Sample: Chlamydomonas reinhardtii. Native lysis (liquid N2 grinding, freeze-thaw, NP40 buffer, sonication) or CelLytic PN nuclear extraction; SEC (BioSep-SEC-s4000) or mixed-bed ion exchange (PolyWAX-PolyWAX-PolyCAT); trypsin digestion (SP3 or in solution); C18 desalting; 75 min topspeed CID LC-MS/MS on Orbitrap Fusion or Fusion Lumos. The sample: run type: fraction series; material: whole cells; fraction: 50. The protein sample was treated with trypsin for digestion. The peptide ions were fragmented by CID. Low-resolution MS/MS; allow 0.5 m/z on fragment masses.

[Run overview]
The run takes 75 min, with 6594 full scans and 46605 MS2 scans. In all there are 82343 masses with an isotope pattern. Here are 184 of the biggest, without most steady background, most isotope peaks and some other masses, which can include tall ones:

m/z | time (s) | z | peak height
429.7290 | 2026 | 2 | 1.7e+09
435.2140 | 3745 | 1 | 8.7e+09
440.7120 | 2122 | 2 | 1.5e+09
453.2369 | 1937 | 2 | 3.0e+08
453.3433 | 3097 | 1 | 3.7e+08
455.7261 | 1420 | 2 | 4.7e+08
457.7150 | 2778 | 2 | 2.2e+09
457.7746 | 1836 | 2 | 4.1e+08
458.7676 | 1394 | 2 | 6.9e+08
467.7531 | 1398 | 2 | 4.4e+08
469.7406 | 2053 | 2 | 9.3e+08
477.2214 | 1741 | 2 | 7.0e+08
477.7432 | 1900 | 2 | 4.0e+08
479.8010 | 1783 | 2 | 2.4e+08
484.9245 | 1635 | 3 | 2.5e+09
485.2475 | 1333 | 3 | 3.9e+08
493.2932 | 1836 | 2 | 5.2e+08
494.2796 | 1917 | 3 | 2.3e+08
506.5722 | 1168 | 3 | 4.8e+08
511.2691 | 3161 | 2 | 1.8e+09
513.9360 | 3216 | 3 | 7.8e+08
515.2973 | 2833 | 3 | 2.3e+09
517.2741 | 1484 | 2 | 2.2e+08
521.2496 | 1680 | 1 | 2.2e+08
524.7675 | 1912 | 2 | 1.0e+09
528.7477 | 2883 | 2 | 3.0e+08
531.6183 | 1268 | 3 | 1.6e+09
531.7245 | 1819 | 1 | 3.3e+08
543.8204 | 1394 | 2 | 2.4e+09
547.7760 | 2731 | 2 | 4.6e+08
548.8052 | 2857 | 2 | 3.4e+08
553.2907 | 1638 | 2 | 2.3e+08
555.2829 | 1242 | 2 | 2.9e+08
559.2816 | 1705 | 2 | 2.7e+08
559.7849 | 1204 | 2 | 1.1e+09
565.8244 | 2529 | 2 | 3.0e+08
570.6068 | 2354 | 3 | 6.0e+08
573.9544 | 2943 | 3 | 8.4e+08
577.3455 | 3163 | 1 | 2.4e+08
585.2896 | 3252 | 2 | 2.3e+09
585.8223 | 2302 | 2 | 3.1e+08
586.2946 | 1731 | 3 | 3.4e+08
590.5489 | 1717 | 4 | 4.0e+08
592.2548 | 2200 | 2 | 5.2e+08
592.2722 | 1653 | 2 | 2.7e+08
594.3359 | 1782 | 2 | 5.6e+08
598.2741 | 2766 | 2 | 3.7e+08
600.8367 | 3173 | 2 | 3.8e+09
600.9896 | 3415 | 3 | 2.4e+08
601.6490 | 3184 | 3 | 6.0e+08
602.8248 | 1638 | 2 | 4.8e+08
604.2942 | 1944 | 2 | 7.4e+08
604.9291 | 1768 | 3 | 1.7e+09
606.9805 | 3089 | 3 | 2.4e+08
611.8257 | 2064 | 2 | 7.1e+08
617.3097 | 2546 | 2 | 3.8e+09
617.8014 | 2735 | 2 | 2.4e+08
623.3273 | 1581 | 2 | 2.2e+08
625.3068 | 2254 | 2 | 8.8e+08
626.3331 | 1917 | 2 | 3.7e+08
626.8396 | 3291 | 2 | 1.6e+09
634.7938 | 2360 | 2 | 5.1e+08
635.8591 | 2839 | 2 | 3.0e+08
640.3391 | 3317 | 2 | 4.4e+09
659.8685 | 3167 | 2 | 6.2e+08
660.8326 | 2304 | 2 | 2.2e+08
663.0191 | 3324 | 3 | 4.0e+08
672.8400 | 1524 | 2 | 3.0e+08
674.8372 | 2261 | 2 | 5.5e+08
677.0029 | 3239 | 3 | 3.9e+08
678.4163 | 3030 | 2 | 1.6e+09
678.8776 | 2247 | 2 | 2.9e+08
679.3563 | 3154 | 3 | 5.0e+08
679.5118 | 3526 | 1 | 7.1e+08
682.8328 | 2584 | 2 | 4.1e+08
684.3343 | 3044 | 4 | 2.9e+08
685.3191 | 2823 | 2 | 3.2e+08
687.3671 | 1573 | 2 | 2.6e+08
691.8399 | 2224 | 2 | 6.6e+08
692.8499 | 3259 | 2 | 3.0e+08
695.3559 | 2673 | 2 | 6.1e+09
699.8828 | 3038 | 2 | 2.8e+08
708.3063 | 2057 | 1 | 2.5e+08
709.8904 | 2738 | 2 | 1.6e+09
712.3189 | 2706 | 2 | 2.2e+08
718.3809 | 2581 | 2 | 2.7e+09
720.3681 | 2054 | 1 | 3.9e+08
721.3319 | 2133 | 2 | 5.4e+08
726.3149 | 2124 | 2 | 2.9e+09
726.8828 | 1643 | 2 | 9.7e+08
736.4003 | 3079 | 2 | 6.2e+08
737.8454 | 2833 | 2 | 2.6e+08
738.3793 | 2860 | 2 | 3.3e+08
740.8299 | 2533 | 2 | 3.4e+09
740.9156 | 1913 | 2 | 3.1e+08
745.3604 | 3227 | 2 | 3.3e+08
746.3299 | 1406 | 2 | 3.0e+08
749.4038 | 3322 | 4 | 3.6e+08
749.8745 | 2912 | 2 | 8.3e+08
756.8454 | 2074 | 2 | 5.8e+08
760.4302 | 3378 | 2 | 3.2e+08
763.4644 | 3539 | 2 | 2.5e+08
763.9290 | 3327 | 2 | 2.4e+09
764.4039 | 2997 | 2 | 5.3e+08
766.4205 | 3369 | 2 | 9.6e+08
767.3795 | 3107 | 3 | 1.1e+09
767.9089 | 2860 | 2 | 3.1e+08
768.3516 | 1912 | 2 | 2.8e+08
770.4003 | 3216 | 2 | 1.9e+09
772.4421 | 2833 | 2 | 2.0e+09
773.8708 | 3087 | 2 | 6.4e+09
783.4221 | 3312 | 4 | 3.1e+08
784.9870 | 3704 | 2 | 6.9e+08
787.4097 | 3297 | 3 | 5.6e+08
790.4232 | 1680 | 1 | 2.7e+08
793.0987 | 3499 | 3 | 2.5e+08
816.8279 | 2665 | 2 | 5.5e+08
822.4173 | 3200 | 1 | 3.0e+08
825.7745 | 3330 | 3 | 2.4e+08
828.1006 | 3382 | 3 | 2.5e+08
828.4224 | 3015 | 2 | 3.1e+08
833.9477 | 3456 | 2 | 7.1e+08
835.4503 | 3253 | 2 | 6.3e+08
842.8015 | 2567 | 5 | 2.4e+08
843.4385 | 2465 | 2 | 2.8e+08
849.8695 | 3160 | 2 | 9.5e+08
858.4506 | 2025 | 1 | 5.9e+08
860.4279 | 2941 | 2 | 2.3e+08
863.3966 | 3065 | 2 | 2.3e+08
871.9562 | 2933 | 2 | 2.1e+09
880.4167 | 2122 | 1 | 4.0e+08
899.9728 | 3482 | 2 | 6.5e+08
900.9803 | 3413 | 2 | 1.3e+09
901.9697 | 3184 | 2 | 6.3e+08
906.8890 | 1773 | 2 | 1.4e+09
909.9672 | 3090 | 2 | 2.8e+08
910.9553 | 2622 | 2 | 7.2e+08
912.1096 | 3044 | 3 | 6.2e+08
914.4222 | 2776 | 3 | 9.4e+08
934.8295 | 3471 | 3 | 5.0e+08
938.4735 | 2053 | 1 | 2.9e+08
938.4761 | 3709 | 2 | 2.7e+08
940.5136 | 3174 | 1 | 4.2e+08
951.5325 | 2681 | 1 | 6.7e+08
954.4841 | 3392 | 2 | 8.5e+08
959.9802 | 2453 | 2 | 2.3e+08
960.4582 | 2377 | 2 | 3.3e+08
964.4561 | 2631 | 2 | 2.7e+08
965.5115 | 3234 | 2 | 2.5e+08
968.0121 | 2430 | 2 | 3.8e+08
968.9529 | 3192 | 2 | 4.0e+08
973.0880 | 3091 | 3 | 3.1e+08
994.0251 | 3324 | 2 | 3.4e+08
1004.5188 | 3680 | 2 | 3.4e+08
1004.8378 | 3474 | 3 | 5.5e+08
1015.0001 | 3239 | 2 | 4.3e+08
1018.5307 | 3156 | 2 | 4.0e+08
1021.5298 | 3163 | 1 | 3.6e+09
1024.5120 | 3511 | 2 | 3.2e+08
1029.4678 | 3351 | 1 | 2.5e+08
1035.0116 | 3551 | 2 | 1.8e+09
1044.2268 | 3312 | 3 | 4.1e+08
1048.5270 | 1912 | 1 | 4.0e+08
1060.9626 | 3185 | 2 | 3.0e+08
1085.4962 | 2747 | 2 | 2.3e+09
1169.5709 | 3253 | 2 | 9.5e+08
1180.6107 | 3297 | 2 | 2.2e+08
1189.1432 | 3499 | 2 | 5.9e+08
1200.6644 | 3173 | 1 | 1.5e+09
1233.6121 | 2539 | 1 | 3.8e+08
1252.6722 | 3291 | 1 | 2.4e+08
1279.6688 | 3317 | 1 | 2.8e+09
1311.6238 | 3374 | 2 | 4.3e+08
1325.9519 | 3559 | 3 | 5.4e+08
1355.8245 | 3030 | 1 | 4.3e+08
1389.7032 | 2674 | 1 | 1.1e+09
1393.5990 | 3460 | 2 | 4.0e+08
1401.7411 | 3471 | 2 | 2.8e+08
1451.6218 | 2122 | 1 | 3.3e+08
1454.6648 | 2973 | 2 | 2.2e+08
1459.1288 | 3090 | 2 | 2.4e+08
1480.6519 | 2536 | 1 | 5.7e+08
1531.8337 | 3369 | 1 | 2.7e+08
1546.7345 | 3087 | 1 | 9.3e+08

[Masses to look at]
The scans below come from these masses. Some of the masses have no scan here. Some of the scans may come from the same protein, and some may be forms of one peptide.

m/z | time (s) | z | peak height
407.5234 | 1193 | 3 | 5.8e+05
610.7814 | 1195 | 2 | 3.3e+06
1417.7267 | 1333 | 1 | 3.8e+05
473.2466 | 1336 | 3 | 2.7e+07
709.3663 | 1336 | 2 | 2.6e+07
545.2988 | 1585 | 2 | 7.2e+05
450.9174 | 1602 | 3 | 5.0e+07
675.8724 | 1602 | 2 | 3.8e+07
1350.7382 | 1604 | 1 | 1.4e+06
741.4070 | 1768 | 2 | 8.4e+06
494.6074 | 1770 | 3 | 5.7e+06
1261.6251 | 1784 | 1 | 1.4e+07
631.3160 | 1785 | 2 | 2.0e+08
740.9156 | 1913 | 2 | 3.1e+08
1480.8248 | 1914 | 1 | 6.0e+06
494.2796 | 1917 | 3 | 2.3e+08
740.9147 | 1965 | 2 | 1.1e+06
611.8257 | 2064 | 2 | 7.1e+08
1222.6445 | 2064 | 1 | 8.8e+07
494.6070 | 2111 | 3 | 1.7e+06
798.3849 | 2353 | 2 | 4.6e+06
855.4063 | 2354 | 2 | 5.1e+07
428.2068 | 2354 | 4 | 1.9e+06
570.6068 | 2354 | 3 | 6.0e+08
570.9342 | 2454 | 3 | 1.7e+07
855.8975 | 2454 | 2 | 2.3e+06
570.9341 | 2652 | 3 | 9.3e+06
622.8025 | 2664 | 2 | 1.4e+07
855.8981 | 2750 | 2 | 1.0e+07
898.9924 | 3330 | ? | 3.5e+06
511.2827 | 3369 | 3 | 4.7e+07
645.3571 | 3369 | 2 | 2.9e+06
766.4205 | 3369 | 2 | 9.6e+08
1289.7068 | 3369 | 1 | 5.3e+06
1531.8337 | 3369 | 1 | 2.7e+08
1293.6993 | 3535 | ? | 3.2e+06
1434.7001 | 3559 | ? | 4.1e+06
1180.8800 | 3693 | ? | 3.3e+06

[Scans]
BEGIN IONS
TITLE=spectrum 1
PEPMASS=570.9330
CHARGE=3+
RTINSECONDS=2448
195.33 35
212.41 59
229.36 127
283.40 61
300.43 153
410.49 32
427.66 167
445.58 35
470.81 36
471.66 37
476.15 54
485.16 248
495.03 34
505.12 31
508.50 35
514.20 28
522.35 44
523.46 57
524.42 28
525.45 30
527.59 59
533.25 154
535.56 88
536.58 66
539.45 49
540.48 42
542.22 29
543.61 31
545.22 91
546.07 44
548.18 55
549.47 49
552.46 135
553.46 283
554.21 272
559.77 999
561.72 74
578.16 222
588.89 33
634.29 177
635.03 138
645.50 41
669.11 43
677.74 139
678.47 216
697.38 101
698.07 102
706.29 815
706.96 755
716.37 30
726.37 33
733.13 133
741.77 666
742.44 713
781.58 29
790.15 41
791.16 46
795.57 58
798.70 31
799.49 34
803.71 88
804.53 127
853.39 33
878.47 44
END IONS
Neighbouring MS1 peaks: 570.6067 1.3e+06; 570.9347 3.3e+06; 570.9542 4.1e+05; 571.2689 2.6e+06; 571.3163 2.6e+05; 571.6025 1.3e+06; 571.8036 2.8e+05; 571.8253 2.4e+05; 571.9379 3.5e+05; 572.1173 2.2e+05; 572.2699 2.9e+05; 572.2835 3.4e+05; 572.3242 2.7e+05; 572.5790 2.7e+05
Peptide: NNAGSLWN[Deamidated]HAHFWR (strong)
Protein: superoxide dismutase (MSD3, A8J3M8)
Interpreted peaks:
485.16	y7^2
533.25	y13^3
578.16	y8^2
634.29	y9^2
677.74	y10^2
697.38	y11-H2O^2
706.29	y11^2
716.37	y5
741.77	y12^2
853.39	y6

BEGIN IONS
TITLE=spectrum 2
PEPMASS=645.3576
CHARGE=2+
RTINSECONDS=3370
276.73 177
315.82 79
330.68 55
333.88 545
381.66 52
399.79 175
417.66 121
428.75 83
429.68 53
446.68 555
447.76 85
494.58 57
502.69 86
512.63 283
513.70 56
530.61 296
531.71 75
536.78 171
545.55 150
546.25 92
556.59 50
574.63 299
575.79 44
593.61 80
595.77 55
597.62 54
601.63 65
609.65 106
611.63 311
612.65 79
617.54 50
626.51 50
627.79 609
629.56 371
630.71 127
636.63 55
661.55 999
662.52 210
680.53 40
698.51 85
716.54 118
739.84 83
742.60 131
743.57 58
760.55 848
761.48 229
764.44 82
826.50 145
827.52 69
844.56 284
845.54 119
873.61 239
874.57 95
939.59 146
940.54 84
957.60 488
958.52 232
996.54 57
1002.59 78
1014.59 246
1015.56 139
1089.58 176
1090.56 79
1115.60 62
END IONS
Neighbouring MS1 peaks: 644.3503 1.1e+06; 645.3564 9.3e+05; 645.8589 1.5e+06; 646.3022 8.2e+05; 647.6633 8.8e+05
Peptide: SLSEIVSQIGTR (very strong)
Protein: superoxide dismutase (MSD3, A8J3M8)
Interpreted peaks:
446.68	y4
447.76	y4 13C
530.61	b5
531.71	b5 13C
545.55	y10^2
574.63	y5
575.79	y5 13C
629.56	b6
630.71	b6 13C
636.63	prec-H2O^2
661.55	y6
662.52	y6 13C
698.51	b7-H2O
716.54	b7
742.60	y7-H2O
760.55	y7
761.48	y7 13C
826.50	b8-H2O
844.56	b8
845.54	b8 13C
873.61	y8
874.57	y8 13C
939.59	b9-H2O
940.54	b9-H2O 13C
957.60	b9
958.52	b9 13C
996.54	b10-H2O
1002.59	y9
1014.59	b10
1015.56	b10 13C
1089.58	y10
1090.56	y10 13C
1115.60	b11

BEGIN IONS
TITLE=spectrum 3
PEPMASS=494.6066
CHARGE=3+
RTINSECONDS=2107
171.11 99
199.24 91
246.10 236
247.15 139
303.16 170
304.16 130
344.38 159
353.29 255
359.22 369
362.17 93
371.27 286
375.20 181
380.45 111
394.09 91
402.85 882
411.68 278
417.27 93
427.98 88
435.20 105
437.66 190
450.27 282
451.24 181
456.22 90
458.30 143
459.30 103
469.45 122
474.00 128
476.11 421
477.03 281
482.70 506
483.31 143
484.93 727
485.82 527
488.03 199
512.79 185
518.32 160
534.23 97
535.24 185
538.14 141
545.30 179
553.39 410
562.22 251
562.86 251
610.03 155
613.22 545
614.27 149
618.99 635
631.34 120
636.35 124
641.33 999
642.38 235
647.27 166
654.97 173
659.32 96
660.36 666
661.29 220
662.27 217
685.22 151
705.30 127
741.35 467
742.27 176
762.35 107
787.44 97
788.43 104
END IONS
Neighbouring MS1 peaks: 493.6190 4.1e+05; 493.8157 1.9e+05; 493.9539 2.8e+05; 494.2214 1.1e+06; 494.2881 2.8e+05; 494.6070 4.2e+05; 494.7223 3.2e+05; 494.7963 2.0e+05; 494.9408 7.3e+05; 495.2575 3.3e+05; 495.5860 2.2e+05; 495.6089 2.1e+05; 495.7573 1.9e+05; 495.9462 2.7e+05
Peptide: HVGAAVTSVN[Deamidated]SVLAR (very strong)
Protein: superoxide dismutase (MSD3, A8J3M8)
Interpreted peaks:
246.10	y2
359.22	y3
362.17	b8^2
380.45	y7^2
402.85	b9-H2O^2
411.68	b9^2
458.30	y4
469.45	b10^2
512.79	b11^2
535.24	b6
545.30	y5
553.39	b12-H2O^2
562.22	b12^2
618.99	b13^2
636.35	b7
660.36	y6
661.29	y6 13C

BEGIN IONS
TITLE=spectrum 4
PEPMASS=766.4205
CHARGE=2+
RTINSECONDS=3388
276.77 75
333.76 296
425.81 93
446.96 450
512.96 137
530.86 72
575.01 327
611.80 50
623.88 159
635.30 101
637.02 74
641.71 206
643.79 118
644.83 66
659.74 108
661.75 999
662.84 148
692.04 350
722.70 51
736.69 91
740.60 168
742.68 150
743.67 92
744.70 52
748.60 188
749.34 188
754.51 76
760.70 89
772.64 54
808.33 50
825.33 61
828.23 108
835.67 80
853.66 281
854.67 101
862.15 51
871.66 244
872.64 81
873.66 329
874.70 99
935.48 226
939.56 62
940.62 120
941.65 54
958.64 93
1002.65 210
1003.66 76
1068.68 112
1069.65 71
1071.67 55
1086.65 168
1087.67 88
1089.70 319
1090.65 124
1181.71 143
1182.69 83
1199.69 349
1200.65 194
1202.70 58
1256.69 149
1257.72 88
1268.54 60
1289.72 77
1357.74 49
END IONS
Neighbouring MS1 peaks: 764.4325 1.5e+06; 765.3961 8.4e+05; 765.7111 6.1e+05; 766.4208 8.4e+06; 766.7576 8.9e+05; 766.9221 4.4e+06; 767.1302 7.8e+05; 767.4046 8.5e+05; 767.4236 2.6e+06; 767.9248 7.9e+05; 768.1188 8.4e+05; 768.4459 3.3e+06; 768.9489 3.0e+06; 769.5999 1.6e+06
Against scan 2, this peptide measures about 242.13 Da heavier. The two peak together, so the shorter may have broken off the longer in the ion source. Shared peaks include scan 2's y6, y7, y8, y9 and y10. Shifted by that mass: scan 2's b5 to 772.64 (b7 here), b6 to 871.66 (b8 here), b7 to 958.64 (b9 here), b8 to 1086.65 (b10 here), b9 to 1199.69 (b11 here).
Peptide: ELSLSEIVSQIGTR (very strong)
Protein: superoxide dismutase (MSD3, A8J3M8)
Interpreted peaks:
661.75	y6
662.84	y6 13C
754.51	b7-H2O
760.70	y7
772.64	b7
853.66	b8-H2O
854.67	b8-H2O 13C
871.66	b8
872.64	b8 13C
873.66	y8
874.70	y8 13C
940.62	b9-H2O
941.65	b9-H2O 13C
958.64	b9
1002.65	y9
1003.66	y9 13C
1068.68	b10-H2O
1071.67	y10-H2O
1086.65	b10
1087.67	b10 13C
1089.70	y10
1090.65	y10 13C
1181.71	b11-H2O
1199.69	b11
1200.65	b11 13C
1202.70	y11
1256.69	b12
1257.72	b12 13C
1289.72	y12
1357.74	b13

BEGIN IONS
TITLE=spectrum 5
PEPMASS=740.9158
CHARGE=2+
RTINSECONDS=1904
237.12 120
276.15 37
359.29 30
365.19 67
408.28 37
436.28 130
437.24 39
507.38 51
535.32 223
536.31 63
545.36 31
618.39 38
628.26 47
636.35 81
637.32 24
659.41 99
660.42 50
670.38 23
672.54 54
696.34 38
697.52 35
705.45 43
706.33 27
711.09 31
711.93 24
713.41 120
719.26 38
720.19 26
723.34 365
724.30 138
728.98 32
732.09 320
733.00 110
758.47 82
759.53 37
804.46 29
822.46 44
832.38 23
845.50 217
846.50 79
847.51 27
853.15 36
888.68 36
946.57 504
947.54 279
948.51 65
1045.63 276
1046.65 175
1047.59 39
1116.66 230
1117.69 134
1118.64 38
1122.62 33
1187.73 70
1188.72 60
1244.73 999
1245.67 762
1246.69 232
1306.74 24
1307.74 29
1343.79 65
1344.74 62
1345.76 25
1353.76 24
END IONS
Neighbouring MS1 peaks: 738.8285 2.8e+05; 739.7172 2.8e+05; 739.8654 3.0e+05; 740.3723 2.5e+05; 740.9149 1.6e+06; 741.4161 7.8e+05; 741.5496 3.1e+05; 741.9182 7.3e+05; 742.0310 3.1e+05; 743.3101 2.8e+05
Against scan 3, this peptide measures about 0.98 Da lighter. Shared peaks include that scan's b6, b7, y3 and y5.
Peptide: HVGAAVTSVNSVLAR (very strong)
Protein: superoxide dismutase (MSD3, A8J3M8)
Interpreted peaks:
237.12	b2
276.15	b3-H2O
359.29	y3
365.19	b4
408.28	a5
436.28	b5
437.24	b5 13C
507.38	a6
535.32	b6
536.31	b6 13C
545.36	y5
618.39	b7-H2O
636.35	b7
637.32	b7 13C
659.41	y6
660.42	y6 13C
672.54	y14^2
705.45	b8-H2O
723.34	b8
724.30	b8 13C
732.09	prec-H2O^2
758.47	y7
759.53	y7 13C
804.46	b9-H2O
822.46	b9
845.50	y8
846.50	y8 13C
946.57	y9
947.54	y9 13C
1045.63	y10
1046.65	y10 13C
1116.66	y11
1117.69	y11 13C
1122.62	b12
1187.73	y12
1188.72	y12 13C
1244.73	y13
1245.67	y13 13C
1306.74	b14
1343.79	y14
1344.74	y14 13C

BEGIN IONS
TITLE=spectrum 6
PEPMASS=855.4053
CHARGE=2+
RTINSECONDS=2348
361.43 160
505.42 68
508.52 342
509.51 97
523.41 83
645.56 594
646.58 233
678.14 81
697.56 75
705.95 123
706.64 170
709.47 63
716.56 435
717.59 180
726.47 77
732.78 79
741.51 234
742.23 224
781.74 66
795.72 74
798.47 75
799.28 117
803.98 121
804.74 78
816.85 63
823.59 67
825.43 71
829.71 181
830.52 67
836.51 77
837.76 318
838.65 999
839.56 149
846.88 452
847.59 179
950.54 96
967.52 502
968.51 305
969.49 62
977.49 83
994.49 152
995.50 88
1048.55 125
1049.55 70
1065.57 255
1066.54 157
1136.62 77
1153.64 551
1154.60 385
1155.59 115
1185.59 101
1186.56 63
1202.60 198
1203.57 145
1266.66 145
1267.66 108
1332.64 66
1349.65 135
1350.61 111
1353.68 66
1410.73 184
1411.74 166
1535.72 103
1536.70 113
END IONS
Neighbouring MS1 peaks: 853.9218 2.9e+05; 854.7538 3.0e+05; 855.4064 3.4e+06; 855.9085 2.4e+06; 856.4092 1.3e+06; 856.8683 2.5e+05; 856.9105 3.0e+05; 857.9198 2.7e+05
Compared with scan 1, the neutral mass is about 0.98 Da lighter. Recurring here: that scan's y5, y11^2 and y12^2.
Peptide: NNAGSLWNHAHFWR (very strong)
Protein: superoxide dismutase (MSD3, A8J3M8)
Interpreted peaks:
361.43	y2
508.52	y3
509.51	y3 13C
645.56	y4
646.58	y4 13C
705.95	y11^2
716.56	y5
717.59	y5 13C
726.47	b7-NH3
741.51	y12^2
798.47	y13^2
836.51	y6-NH3
846.88	prec-H2O^2
950.54	y7-NH3
967.52	y7
968.51	y7 13C
977.49	b9-NH3
994.49	b9
995.50	b9 13C
1048.55	b10-NH3
1049.55	b10-NH3 13C
1065.57	b10
1066.54	b10 13C
1136.62	y8-NH3
1153.64	y8
1154.60	y8 13C
1185.59	b11-NH3
1186.56	b11-NH3 13C
1202.60	b11
1203.57	b11 13C
1266.66	y9
1267.66	y9 13C
1332.64	b12-NH3
1349.65	b12
1350.61	b12 13C
1353.68	y10
1410.73	y11
1411.74	y11 13C
1535.72	b13
1536.70	b13 13C

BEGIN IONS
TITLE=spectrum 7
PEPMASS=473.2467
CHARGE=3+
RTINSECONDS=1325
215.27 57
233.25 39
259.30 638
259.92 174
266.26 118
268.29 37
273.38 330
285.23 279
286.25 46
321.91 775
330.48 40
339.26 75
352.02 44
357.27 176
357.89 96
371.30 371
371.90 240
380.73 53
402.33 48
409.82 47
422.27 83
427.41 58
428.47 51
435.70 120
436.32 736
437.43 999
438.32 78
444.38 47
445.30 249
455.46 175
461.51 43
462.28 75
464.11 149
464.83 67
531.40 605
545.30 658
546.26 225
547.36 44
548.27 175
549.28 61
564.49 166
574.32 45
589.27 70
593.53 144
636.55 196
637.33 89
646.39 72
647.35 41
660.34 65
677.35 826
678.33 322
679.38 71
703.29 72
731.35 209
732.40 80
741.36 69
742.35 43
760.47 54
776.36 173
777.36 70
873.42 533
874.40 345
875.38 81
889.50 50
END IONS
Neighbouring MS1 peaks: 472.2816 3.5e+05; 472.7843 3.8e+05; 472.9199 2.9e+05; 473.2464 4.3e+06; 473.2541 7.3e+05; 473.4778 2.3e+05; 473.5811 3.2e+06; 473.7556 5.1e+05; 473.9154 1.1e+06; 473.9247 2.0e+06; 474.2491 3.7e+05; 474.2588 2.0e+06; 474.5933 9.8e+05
Peptide: RQPYPVEC[Carbamidomethyl]QLK (very strong)
Protein: superoxide dismutase (MSD3, A8J3M8)
Interpreted peaks:
273.38	b4^2
285.23	b2
321.91	b5^2
339.26	y5^2
371.30	b6^2
435.70	b7^2
437.43	y7^2
545.30	b4
546.26	b4 13C
548.27	y4
549.28	y4 13C
636.55	b10^2
677.35	y5
678.33	y5 13C
741.36	b6
742.35	b6 13C
776.36	y6
777.36	y6 13C
873.42	y7
874.40	y7 13C

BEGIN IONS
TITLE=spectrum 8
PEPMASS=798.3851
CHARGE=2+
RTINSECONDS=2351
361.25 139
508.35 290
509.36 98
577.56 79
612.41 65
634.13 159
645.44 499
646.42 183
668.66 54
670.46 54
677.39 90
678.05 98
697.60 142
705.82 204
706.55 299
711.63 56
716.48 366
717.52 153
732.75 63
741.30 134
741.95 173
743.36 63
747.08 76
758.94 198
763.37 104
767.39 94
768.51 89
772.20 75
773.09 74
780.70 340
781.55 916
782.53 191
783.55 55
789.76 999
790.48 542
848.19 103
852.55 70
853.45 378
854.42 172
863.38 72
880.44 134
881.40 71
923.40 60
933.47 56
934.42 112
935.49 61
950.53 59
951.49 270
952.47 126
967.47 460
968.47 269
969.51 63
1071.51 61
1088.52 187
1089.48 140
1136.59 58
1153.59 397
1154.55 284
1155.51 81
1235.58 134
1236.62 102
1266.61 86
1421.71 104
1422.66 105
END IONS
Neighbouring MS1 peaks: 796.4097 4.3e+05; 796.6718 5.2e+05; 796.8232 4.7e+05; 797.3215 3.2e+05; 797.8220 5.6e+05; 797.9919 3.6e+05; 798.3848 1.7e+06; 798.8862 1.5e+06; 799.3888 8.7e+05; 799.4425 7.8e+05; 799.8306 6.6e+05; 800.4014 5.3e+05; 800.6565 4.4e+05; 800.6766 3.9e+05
Compared with scan 6, the neutral mass is about 114.04 Da lighter. The two peak together, so the shorter may have broken off the longer in the ion source. Recurring here: that scan's y2, y3, y4, y5, y7, y8, y9 and y11^2. Shifted by that mass: that scan's b9 to 880.44 (b8 here), b10 to 951.49 (b9 here), b11 to 1088.52 (b10 here), b12 to 1235.58 (b11 here), b13 to 1421.71 (b12 here).
Peptide: NAGSLWNHAHFWR (very strong)
Protein: superoxide dismutase (MSD3, A8J3M8)
Interpreted peaks:
361.25	y2
508.35	y3
509.36	y3 13C
577.56	y8^2
612.41	b6-NH3
634.13	y9^2
645.44	y4
646.42	y4 13C
677.39	y10^2
705.82	y11^2
716.48	y5
717.52	y5 13C
743.36	b7
789.76	prec-H2O^2
852.55	a8
853.45	y6
854.42	y6 13C
863.38	b8-NH3
880.44	b8
881.40	b8 13C
923.40	a9
933.47	b9-H2O
934.42	b9-NH3
935.49	b9-NH3 13C
950.53	y7-NH3
951.49	b9
952.47	b9 13C
967.47	y7
968.47	y7 13C
1071.51	b10-NH3
1088.52	b10
1089.48	b10 13C
1136.59	y8-NH3
1153.59	y8
1154.55	y8 13C
1235.58	b11
1236.62	b11 13C
1266.61	y9
1421.71	b12
1422.66	b12 13C

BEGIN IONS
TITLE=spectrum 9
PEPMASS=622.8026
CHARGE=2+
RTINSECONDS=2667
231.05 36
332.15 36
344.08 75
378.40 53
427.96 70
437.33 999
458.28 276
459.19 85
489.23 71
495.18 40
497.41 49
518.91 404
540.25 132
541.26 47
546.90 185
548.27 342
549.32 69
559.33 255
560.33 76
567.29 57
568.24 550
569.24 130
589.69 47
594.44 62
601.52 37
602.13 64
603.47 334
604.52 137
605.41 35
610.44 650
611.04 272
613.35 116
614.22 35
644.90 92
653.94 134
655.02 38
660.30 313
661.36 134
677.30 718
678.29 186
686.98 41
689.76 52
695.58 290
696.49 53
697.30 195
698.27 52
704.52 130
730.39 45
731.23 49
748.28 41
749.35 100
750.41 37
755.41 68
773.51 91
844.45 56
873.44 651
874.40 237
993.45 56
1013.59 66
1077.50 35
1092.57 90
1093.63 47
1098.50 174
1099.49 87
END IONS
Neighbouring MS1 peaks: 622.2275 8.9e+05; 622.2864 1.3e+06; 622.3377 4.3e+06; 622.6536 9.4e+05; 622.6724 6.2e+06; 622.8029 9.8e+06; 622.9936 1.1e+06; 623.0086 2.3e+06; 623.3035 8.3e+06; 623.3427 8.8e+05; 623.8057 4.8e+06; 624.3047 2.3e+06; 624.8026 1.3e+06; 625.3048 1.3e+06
Relative to scan 7, the neutral mass is about 173.13 Da lighter. Recurring here: that scan's y4, y5, y7 and y7^2. Moved by the same mass: scan 7's b6 to 568.24 (b5 here).
Peptide: [Gln->pyro-Glu]-QPYPVEC[Carbamidomethyl]QLK (very strong)
Protein: superoxide dismutase (MSD3, A8J3M8)
Interpreted peaks:
344.08	a3
437.33	y7^2
518.91	y8^2
540.25	a5
548.27	y4
549.32	y4 13C
567.29	y9^2
568.24	b5
569.24	b5 13C
660.30	y5-NH3
661.36	y5-NH3 13C
677.30	y5
678.29	y5 13C
697.30	b6
698.27	b6 13C
873.44	y7
874.40	y7 13C
1098.50	b9
1099.49	b9 13C

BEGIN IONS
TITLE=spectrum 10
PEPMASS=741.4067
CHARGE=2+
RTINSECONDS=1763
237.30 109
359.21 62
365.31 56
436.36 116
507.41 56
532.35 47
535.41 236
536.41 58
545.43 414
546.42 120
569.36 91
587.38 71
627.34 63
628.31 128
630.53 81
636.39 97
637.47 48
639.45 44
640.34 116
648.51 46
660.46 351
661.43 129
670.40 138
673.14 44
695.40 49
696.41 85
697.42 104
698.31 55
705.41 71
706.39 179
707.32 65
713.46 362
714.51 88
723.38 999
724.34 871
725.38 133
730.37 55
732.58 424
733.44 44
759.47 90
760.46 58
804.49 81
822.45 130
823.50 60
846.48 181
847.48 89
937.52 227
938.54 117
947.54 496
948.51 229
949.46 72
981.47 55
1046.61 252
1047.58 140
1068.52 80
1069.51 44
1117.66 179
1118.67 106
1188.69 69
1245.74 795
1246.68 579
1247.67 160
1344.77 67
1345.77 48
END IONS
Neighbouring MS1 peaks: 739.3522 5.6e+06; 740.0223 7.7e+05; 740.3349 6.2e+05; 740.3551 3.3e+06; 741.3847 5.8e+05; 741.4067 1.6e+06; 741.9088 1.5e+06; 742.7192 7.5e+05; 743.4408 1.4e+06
Same neutral mass as scan 3, in a different charge state, but 6 min earlier. The peaks in common include that scan's b6, b7, y3, y5 and y6.
Peptide: HVGAAVTSVN[Deamidated]SVLAR (very strong)
Protein: superoxide dismutase (MSD3, A8J3M8)
Interpreted peaks:
237.30	b2
359.21	y3
365.31	b4
436.36	b5
507.41	a6
535.41	b6
536.41	b6 13C
545.43	y5
546.42	y5 13C
636.39	b7
637.47	b7 13C
660.46	y6
661.43	y6 13C
673.14	y14^2
695.40	a8
705.41	b8-H2O
723.38	b8
732.58	prec-H2O^2
759.47	y7
760.46	y7 13C
804.49	b9-H2O
822.45	b9
823.50	b9 13C
846.48	y8
847.48	y8 13C
937.52	b10
938.54	b10 13C
947.54	y9
948.51	y9 13C
1046.61	y10
1047.58	y10 13C
1117.66	y11
1118.67	y11 13C
1188.69	y12
1245.74	y13
1246.68	y13 13C
1344.77	y14
1345.77	y14 13C

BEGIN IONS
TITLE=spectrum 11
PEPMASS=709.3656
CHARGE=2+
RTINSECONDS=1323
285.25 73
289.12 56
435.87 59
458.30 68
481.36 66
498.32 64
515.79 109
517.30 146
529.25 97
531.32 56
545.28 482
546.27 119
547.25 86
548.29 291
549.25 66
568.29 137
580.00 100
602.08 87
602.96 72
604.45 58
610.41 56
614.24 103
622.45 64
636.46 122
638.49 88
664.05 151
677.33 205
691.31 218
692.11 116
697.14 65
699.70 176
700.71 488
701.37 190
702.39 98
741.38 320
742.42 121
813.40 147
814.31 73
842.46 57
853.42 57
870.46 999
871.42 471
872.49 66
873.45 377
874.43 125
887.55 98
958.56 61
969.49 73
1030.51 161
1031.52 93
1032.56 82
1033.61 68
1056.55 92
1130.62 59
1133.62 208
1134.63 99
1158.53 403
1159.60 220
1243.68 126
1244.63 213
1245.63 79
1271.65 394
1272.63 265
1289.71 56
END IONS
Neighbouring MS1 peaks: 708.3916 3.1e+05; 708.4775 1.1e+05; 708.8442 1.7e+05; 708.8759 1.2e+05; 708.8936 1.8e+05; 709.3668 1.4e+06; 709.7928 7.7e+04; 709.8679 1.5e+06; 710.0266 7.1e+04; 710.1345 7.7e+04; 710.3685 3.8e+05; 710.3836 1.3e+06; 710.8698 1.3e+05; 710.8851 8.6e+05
The same neutral mass as scan 7, at another charge and at about the same time. Shared peaks include that scan's b2, b4, b6, b7^2, b10^2, y4, y5 and y7.
Peptide: RQPYPVEC[Carbamidomethyl]QLK (very strong)
Protein: superoxide dismutase (MSD3, A8J3M8)
Interpreted peaks:
285.25	b2
435.87	b7^2
515.79	b8^2
517.30	a4
531.32	y4-NH3
545.28	b4
546.27	b4 13C
548.29	y4
549.25	y4 13C
580.00	b9^2
622.45	y10-H2O^2
636.46	b10^2
677.33	y5
700.71	prec-H2O^2
741.38	b6
742.42	b6 13C
842.46	a7
853.42	b7-NH3
870.46	b7
871.42	b7 13C
873.45	y7
874.43	y7 13C
1030.51	b8
1031.52	b8 13C
1130.62	a9
1133.62	y9
1134.63	y9 13C
1158.53	b9
1159.60	b9 13C
1243.68	y10-H2O or a10
1244.63	y10-NH3
1245.63	y10-NH3 13C
1271.65	b10
1272.63	b10 13C

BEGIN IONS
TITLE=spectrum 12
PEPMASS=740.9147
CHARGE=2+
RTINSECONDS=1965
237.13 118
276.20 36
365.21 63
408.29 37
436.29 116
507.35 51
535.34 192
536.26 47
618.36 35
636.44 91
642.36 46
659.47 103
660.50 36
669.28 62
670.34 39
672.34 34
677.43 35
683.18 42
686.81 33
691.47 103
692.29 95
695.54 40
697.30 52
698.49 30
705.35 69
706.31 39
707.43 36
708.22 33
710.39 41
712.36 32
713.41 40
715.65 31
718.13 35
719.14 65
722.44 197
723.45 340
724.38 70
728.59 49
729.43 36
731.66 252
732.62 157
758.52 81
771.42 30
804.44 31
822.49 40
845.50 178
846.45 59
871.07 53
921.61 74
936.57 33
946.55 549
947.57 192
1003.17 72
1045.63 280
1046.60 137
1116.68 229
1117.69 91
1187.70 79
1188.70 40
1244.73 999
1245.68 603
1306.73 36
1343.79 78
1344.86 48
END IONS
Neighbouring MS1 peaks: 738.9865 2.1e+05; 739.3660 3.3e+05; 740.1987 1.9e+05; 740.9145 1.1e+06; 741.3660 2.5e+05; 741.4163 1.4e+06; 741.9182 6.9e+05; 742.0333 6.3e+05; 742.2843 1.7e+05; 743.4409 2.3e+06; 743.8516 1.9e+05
Same precursor as scan 5. The peaks in common include scan 5's y7, y8, y9, y10, y11, y12, y13 and y14.
Peptide: HVGAAVTSVNSVLAR (very strong)
Protein: superoxide dismutase (MSD3, A8J3M8)
Interpreted peaks:
237.13	b2
276.20	b3-H2O
365.21	b4
408.29	a5
436.29	b5
507.35	a6
535.34	b6
536.26	b6 13C
618.36	b7-H2O
636.44	b7
642.36	y6-NH3
659.47	y6
660.50	y6 13C
705.35	b8-H2O
706.31	b8-H2O 13C
723.45	b8
724.38	b8 13C
758.52	y7
804.44	b9-H2O
822.49	b9
845.50	y8
846.45	y8 13C
936.57	b10
946.55	y9
947.57	y9 13C
1045.63	y10
1046.60	y10 13C
1116.68	y11
1117.69	y11 13C
1187.70	y12
1188.70	y12 13C
1244.73	y13
1245.68	y13 13C
1306.73	b14
1343.79	y14
1344.86	y14 13C

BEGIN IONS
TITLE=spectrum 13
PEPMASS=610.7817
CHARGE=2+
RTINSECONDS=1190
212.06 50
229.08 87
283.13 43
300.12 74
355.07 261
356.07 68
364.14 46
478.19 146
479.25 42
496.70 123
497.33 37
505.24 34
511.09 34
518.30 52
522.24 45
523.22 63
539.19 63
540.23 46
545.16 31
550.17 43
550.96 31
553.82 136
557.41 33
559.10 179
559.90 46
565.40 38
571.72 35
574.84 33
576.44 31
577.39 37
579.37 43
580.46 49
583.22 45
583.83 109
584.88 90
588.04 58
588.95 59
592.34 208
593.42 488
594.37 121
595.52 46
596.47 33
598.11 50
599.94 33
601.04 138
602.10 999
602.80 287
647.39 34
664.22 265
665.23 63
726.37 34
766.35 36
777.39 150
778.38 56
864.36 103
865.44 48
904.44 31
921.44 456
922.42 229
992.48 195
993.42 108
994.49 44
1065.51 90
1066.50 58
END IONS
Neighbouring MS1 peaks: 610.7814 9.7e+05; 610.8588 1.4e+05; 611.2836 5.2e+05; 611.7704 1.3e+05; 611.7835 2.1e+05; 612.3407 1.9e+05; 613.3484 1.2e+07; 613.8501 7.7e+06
Relative to scan 6, the neutral mass is about 489.25 Da lighter. The peaks in common include that scan's b9 and b10. Shifted by that mass: that scan's y7 to 478.19 (y4 here), y8 to 664.22 (y5 here), y9 to 777.39 (y6 here), y10 to 864.36 (y7 here), y11 to 921.44 (y8 here).
Peptide: NNAGSLWNHAH (very strong)
Protein: superoxide dismutase (MSD3, A8J3M8)
Interpreted peaks:
212.06	b2-NH3
229.08	b2
283.13	b3-NH3
300.12	b3
364.14	y3
478.19	y4
479.25	y4 13C
496.70	y9^2
539.19	b6-H2O
553.82	y10^2
602.10	prec-H2O^2
664.22	y5
665.23	y5 13C
726.37	b7-NH3
777.39	y6
778.38	y6 13C
864.36	y7
865.44	y7 13C
904.44	y8-NH3
921.44	y8
922.42	y8 13C
992.48	y9
993.42	y9 13C
994.49	b9
1065.51	b10
1066.50	b10 13C

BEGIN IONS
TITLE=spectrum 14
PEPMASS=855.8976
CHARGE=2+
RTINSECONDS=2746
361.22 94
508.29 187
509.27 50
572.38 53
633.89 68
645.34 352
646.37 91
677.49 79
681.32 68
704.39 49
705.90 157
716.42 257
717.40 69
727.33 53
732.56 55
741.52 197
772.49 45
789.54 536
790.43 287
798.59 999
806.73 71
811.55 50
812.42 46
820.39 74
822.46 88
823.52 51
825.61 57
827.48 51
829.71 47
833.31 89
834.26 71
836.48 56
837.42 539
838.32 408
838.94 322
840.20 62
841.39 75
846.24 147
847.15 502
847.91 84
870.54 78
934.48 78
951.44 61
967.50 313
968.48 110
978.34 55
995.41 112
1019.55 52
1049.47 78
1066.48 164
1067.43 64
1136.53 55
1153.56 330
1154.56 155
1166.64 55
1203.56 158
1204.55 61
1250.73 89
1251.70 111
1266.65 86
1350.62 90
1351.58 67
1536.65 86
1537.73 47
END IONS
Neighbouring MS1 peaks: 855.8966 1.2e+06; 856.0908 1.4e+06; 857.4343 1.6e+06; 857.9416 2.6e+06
Same neutral mass as scan 1, at another charge, but 5 min later. A modification may sit on another residue here, which would move the fragments between the two sites. The peaks in common include scan 1's y5, y9^2, y10^2, y11^2 and y12^2.
Peptide: N[Deamidated]NAGSLWNHAHFWR (moderate); NN[Deamidated]AGSLWNHAHFWR (very weak)
The peaks do not settle the modification site.
Protein: superoxide dismutase (MSD3, A8J3M8)
Interpreted peaks, taking the likeliest candidate:
361.22	y2
508.29	y3
509.27	y3 13C
633.89	y9^2
645.34	y4
646.37	y4 13C
677.49	y10^2
705.90	y11^2
716.42	y5
717.40	y5 13C
727.33	b7-NH3
741.52	y12^2
789.54	y13-H2O^2
798.59	y13^2
836.48	y6-NH3
841.39	b8-NH3
847.15	prec-H2O^2
967.50	y7
968.48	y7 13C
978.34	b9-NH3
995.41	b9
1049.47	b10-NH3
1066.48	b10
1067.43	b10 13C
1136.53	y8-NH3
1153.56	y8
1154.56	y8 13C
1203.56	b11
1204.55	b11 13C
1266.65	y9
1350.62	b12
1351.58	b12 13C
1536.65	b13
1537.73	b13 13C

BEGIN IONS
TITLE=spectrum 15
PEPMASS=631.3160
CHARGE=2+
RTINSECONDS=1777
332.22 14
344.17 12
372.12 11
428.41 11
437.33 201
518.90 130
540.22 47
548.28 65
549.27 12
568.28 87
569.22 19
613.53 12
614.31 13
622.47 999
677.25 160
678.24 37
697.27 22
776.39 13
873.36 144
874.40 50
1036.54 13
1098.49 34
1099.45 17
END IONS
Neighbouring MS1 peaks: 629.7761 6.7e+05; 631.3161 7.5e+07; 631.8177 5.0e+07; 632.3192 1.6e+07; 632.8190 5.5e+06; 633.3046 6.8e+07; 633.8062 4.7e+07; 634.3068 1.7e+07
Against scan 9, this peptide measures about 17.03 Da heavier. The peaks in common include that scan's y4, y5, y7, y7^2 and y8^2.
Peptide: QPYPVEC[Carbamidomethyl]QLK (very strong)
Protein: superoxide dismutase (MSD3, A8J3M8)
Interpreted peaks:
372.12	b3-NH3
437.33	y7^2
518.90	y8^2
548.28	y4
549.27	y4 13C
568.28	b5-NH3
569.22	b5-NH3 13C
622.47	prec-H2O^2
677.25	y5
678.24	y5 13C
697.27	b6-NH3
873.36	y7
874.40	b7
1098.49	b9-NH3
1099.45	b9-NH3 13C

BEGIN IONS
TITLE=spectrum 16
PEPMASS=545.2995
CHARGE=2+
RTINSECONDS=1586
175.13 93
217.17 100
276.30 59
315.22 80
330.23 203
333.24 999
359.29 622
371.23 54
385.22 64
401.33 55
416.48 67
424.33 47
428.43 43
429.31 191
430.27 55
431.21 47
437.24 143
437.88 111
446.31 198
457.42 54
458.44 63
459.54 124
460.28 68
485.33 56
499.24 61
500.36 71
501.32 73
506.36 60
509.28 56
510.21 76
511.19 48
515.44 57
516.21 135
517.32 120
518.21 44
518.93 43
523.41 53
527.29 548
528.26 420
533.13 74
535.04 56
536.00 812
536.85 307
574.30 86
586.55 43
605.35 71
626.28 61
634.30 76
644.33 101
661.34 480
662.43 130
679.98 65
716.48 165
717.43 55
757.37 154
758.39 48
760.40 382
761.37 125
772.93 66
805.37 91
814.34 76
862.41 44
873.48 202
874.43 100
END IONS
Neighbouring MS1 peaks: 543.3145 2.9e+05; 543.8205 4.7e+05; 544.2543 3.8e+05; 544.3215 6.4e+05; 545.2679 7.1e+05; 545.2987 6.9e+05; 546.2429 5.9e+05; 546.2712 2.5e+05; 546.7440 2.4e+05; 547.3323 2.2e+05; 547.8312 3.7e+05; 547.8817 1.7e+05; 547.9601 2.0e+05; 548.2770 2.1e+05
Compared with scan 2, this peptide measures about 200.12 Da lighter. Recurring here: scan 2's y4, y5, y6, y7 and y8. Shifted by that mass: that scan's b5 to 330.23 (b3 here), b6 to 429.31 (b4 here), b7 to 516.21 (b5 here), b8 to 644.33 (b6 here), b9 to 757.37 (b7 here).
Peptide: SEIVSQIGTR (very strong)
Protein: superoxide dismutase (MSD3, A8J3M8)
Interpreted peaks:
175.13	y1
217.17	b2
276.30	y2
315.22	y3-H2O
330.23	b3
333.24	y3
401.33	a4
429.31	b4
430.27	b4 13C
437.24	y8^2
446.31	y4
516.21	b5
536.00	prec-H2O^2
574.30	y5
626.28	b6-H2O
644.33	b6
661.34	y6
662.43	y6 13C
757.37	b7
758.39	b7 13C
760.40	y7
761.37	y7 13C
873.48	y8
874.43	y8 13C

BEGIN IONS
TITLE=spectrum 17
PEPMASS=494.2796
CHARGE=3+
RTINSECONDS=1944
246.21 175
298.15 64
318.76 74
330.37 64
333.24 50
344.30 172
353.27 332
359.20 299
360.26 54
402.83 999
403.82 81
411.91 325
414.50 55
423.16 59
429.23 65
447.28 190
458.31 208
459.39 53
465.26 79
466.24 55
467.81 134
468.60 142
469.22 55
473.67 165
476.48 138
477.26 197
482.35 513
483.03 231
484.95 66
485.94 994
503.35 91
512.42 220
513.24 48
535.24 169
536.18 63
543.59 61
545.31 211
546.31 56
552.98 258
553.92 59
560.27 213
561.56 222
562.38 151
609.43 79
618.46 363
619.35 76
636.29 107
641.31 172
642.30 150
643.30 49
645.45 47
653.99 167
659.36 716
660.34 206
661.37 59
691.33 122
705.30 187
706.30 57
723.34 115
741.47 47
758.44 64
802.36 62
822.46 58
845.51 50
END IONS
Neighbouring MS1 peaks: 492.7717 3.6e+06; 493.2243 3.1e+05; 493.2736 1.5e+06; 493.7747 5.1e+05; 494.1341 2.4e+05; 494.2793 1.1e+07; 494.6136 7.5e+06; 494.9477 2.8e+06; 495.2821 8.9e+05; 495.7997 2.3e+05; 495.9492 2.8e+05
The same neutral mass as scan 5, in a different charge state. Shared peaks include that scan's b7, b8, b9, y3, y5, y6, y7 and y8.
Peptide: HVGAAVTSVNSVLAR (very strong)
Protein: superoxide dismutase (MSD3, A8J3M8)
Interpreted peaks:
246.21	y2
318.76	b7^2
353.27	b8-H2O^2
359.20	y3
360.26	y3 13C
402.83	b9-H2O^2
411.91	b9^2
423.16	y8^2
458.31	y4
459.39	y4 13C
468.60	b10^2
473.67	y9^2
503.35	b11-H2O^2
512.42	b11^2
535.24	b6
536.18	b6 13C
545.31	y5
546.31	y5 13C
552.98	b12-H2O^2
618.46	b13^2
636.29	b7
641.31	y6-H2O
653.99	b14^2
659.36	y6
660.34	y6 13C
705.30	b8-H2O
706.30	b8-H2O 13C
723.34	b8
758.44	y7
822.46	b9
845.51	y8

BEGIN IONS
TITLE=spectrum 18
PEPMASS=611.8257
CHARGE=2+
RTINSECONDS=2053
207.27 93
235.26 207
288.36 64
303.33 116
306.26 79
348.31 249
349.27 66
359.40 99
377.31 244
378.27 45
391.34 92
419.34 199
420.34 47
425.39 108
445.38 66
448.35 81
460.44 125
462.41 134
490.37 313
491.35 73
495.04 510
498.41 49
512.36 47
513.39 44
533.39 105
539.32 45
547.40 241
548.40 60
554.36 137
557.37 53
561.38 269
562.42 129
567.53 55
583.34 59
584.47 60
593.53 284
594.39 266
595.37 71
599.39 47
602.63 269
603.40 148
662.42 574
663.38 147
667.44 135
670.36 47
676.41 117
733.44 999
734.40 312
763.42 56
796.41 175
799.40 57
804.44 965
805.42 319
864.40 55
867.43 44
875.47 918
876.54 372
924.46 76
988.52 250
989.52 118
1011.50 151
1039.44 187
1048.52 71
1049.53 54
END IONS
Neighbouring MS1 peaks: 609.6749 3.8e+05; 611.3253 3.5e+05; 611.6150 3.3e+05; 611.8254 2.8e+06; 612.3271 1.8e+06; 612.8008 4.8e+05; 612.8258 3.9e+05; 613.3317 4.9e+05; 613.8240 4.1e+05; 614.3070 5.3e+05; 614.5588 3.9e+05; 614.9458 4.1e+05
Peptide: YAIAAADSTALR (very strong)
Protein: superoxide dismutase (MSD3, A8J3M8)
Interpreted peaks:
207.27	a2
235.26	b2
288.36	y2
348.31	b3
359.40	y3
391.34	a4
419.34	b4
420.34	b4 13C
460.44	y4
462.41	a5
490.37	b5
491.35	b5 13C
495.04	y10^2
533.39	a6
547.40	y5
548.40	y5 13C
561.38	b6
562.42	b6 13C
662.42	y6
663.38	y6 13C
676.41	b7
733.44	y7
734.40	y7 13C
763.42	b8
804.44	y8
805.42	y8 13C
864.40	b9
875.47	y9
876.54	y9 13C
988.52	y10
989.52	y10 13C
1048.52	b11
1049.53	b11 13C

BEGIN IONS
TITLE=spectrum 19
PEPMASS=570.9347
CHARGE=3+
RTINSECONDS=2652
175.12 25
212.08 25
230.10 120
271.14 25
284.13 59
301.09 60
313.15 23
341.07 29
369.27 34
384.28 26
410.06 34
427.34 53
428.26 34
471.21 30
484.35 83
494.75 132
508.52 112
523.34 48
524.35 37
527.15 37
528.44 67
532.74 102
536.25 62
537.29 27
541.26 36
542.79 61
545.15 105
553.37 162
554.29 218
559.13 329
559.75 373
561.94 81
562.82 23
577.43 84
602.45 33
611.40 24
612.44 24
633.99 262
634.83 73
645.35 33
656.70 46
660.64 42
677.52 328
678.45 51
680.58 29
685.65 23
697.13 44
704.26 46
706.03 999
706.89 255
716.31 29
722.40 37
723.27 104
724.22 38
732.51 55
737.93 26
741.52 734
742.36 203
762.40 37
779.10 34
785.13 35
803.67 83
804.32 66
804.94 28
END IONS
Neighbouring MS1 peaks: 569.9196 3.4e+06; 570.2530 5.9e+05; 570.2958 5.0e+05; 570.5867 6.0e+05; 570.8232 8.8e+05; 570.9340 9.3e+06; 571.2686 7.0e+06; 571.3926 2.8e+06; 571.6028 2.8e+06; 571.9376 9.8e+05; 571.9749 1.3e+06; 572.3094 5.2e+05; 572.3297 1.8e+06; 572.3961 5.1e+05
Same precursor as scan 1, but 3 min later. A modification may sit on another residue here, which would move the fragments between the two sites. Recurring here: that scan's y5, y9^2, y10^2, y11^2 and y12^2.
Peptide: NN[Deamidated]AGSLWNHAHFWR (moderate); N[Deamidated]NAGSLWNHAHFWR (very weak)
The peaks do not settle the modification site.
Protein: superoxide dismutase (MSD3, A8J3M8)
Interpreted peaks, taking the likeliest candidate:
175.12	y1
212.08	b2-H2O
230.10	b2
301.09	b3
484.35	y7^2
494.75	y12^3
577.43	y8^2
633.99	y9^2
645.35	y4
677.52	y10^2
706.03	y11^2
716.31	y5
741.52	y12^2

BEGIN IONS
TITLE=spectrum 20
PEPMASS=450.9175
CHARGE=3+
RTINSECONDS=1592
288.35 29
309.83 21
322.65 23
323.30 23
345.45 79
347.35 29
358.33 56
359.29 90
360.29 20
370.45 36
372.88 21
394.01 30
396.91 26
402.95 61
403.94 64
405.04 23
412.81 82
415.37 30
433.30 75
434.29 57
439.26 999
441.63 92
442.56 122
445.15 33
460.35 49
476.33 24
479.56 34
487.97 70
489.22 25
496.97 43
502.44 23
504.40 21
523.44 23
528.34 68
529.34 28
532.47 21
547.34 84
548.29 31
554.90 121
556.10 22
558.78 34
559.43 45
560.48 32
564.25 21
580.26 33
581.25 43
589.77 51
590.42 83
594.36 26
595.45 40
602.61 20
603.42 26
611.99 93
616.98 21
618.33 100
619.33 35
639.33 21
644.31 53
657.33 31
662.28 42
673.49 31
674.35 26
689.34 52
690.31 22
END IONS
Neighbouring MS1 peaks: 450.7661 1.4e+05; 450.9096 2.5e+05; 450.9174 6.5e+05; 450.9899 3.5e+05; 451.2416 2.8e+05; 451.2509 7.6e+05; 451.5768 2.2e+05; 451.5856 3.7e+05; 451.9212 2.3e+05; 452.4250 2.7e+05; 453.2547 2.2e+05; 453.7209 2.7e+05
Against scan 18, the neutral mass is about 128.09 Da heavier. The peaks in common include scan 18's y3 and y4. Moved by the same mass: scan 18's b3 to 476.33 (b4 here), b5 to 618.33 (b6 here).
Peptide: KYAIAAADSTALR (very strong)
Protein: superoxide dismutase (MSD3, A8J3M8)
Interpreted peaks:
359.29	y3
360.29	y3 13C
460.35	y4
476.33	b4
547.34	y5 or b5
590.42	a6
611.99	y12^2
618.33	b6
619.33	b6 13C

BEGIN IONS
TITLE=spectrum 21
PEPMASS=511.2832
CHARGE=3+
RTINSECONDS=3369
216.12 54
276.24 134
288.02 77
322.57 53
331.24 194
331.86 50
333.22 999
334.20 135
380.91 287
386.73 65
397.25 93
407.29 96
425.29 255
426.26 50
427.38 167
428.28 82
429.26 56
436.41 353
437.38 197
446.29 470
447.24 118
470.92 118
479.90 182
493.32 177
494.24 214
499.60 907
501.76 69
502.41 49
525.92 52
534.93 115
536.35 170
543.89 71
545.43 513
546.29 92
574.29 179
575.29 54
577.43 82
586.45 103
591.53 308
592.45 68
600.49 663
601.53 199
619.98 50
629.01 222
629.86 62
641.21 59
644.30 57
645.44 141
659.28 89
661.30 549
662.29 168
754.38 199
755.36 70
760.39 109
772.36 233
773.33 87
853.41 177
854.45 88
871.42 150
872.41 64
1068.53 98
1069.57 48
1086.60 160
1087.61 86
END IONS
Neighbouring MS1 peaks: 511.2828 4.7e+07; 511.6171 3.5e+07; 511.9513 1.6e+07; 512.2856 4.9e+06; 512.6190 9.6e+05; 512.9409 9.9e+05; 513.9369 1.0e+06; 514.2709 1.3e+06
Same neutral mass as scan 4, at another charge and at about the same time. Shared peaks include scan 4's b7, b8, b10, y6 and y7.
Peptide: ELSLSEIVSQIGTR (very strong)
Protein: superoxide dismutase (MSD3, A8J3M8)
Interpreted peaks:
276.24	y2
331.24	y6^2
333.22	y3
380.91	y7^2
386.73	b7^2
425.29	b4-H2O
426.26	b4-H2O 13C
427.38	b8-H2O^2
436.41	b8^2
446.29	y4
447.24	y4 13C
470.92	b9-H2O^2
479.90	b9^2
501.76	y9^2
534.93	b10-H2O^2
536.35	y10-H2O^2
543.89	b10^2
545.43	y10^2
574.29	y5
575.29	y5 13C
591.53	b11-H2O^2
600.49	b11^2
619.98	b12-H2O^2
629.01	b12^2
641.21	b6-H2O
644.30	y6-NH3
645.44	y12^2
659.28	b6
661.30	y6
662.29	y6 13C
754.38	b7-H2O
755.36	b7-H2O 13C
760.39	y7
772.36	b7
773.33	b7 13C
853.41	b8-H2O
854.45	b8-H2O 13C
871.42	b8
872.41	b8 13C
1068.53	b10-H2O
1086.60	b10
1087.61	b10 13C

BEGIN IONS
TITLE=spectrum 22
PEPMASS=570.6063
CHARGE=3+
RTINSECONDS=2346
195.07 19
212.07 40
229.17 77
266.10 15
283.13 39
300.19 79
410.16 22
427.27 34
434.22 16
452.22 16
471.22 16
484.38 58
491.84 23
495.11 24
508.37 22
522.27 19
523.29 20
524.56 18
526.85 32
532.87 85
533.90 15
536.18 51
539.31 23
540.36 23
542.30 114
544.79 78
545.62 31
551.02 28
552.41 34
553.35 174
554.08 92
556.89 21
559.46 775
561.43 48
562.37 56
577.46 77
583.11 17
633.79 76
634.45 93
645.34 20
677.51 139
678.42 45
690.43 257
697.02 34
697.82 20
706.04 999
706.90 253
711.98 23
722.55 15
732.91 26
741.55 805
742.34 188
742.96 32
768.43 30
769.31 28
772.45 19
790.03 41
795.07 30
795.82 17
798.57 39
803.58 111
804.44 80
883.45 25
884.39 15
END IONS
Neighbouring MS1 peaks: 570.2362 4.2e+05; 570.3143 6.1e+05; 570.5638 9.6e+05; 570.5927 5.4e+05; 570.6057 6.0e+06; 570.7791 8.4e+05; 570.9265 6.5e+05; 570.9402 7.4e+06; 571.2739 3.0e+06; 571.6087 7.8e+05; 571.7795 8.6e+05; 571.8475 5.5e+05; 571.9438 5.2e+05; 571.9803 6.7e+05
Same neutral mass as scan 6, at another charge and at about the same time. Shared peaks include that scan's y3, y11^2, y12^2 and y13^2.
Peptide: NNAGSLWNHAHFWR (very strong)
Protein: superoxide dismutase (MSD3, A8J3M8)
Interpreted peaks:
212.07	b2-NH3
229.17	b2
283.13	b3-NH3
300.19	b3
484.38	y7^2
508.37	y3
532.87	y13^3
539.31	b6-H2O
577.46	y8^2
633.79	y9^2
677.51	y10^2
706.04	y11^2
741.55	y12^2
768.43	b13^2
798.57	y13^2

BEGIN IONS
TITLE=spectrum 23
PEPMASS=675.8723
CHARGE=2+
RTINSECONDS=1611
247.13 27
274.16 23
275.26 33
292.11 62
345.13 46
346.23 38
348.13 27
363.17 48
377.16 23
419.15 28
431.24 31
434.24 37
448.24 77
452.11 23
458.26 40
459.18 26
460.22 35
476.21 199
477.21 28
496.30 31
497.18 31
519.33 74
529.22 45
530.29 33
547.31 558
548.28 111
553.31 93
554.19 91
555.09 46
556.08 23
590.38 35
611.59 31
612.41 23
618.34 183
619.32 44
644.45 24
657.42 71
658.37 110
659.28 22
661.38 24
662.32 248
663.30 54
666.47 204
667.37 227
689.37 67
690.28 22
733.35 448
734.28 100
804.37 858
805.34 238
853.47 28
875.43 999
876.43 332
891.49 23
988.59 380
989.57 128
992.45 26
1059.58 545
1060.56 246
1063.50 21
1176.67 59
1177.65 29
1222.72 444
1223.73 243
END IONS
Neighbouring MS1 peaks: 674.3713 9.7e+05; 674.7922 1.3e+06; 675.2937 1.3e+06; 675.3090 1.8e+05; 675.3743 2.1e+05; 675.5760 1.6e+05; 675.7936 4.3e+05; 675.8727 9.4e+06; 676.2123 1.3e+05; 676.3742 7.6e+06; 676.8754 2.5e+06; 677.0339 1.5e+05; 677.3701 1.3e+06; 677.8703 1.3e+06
Same neutral mass as scan 20, in a different charge state and at about the same time. The peaks in common include scan 20's b4, b6 and y4.
Peptide: KYAIAAADSTALR (very strong)
Protein: superoxide dismutase (MSD3, A8J3M8)
Interpreted peaks:
274.16	b2-H2O
275.26	b2-NH3
292.11	b2
345.13	b3-H2O
363.17	b3
448.24	a4
458.26	b4-H2O
460.22	y4
476.21	b4
477.21	b4 13C
519.33	a5
547.31	y5 or b5
590.38	a6
618.34	b6
619.32	b6 13C
661.38	a7
662.32	y6
663.30	y6 13C
689.37	b7
690.28	b7 13C
733.35	y7
734.28	y7 13C
804.37	y8
805.34	y8 13C
875.43	y9
876.43	y9 13C
891.49	b9
988.59	y10
989.57	y10 13C
992.45	b10
1059.58	y11
1060.56	y11 13C
1063.50	b11
1176.67	b12
1177.65	b12 13C
1222.72	y12
1223.73	y12 13C

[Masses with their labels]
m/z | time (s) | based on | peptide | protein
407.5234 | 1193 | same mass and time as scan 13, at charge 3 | NNAGSLWNHAH | MSD3
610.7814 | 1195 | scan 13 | NNAGSLWNHAH | MSD3
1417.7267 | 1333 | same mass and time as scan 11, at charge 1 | RQPYPVEC[Carbamidomethyl]QLK | MSD3
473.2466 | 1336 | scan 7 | RQPYPVEC[Carbamidomethyl]QLK | MSD3
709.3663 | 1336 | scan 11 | RQPYPVEC[Carbamidomethyl]QLK | MSD3
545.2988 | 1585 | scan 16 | SEIVSQIGTR | MSD3
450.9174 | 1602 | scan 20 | KYAIAAADSTALR | MSD3
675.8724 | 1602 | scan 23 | KYAIAAADSTALR | MSD3
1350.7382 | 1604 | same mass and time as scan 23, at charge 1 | KYAIAAADSTALR | MSD3
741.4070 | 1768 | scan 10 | HVGAAVTSVN[Deamidated]SVLAR | MSD3
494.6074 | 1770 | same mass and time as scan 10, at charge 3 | HVGAAVTSVN[Deamidated]SVLAR | MSD3
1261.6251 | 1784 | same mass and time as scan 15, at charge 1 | QPYPVEC[Carbamidomethyl]QLK | MSD3
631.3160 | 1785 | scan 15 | QPYPVEC[Carbamidomethyl]QLK | MSD3
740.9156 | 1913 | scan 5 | HVGAAVTSVNSVLAR | MSD3
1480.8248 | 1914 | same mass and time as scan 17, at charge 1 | HVGAAVTSVNSVLAR | MSD3
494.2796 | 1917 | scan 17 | HVGAAVTSVNSVLAR | MSD3
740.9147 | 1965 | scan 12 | HVGAAVTSVNSVLAR | MSD3
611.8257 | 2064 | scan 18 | YAIAAADSTALR | MSD3
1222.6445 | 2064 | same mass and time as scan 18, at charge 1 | YAIAAADSTALR | MSD3
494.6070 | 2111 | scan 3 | HVGAAVTSVN[Deamidated]SVLAR | MSD3
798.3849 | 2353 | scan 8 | NAGSLWNHAHFWR | MSD3
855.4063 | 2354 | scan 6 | NNAGSLWNHAHFWR | MSD3
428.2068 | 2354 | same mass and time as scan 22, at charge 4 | NNAGSLWNHAHFWR | MSD3
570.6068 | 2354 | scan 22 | NNAGSLWNHAHFWR | MSD3
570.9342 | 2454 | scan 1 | NNAGSLWN[Deamidated]HAHFWR | MSD3
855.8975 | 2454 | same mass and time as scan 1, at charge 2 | NNAGSLWN[Deamidated]HAHFWR | MSD3
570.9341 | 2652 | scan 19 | NN[Deamidated]AGSLWNHAHFWR (site uncertain) | MSD3
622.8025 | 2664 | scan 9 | [Gln->pyro-Glu]-QPYPVEC[Carbamidomethyl]QLK | MSD3
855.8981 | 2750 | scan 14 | N[Deamidated]NAGSLWNHAHFWR (site uncertain) | MSD3
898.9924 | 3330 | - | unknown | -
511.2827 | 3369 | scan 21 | ELSLSEIVSQIGTR | MSD3
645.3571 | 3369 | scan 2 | SLSEIVSQIGTR | MSD3
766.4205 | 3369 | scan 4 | ELSLSEIVSQIGTR | MSD3
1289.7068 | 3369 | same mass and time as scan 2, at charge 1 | SLSEIVSQIGTR | MSD3
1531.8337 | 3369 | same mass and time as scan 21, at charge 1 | ELSLSEIVSQIGTR | MSD3
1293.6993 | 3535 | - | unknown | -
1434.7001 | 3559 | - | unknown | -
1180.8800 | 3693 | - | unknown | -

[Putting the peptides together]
- Scans 1, 2, 3, 4, 5, 6, 7, 8, 9, 10, 11, 12, 13, 14, 15, 16, 17, 18, 19, 20, 21, 22 and 23: 11 peptides of superoxide dismutase (MSD3, A8J3M8). These scans cover residues 30-40, 73-87, 93-106 and 111-137 of its 287 residues.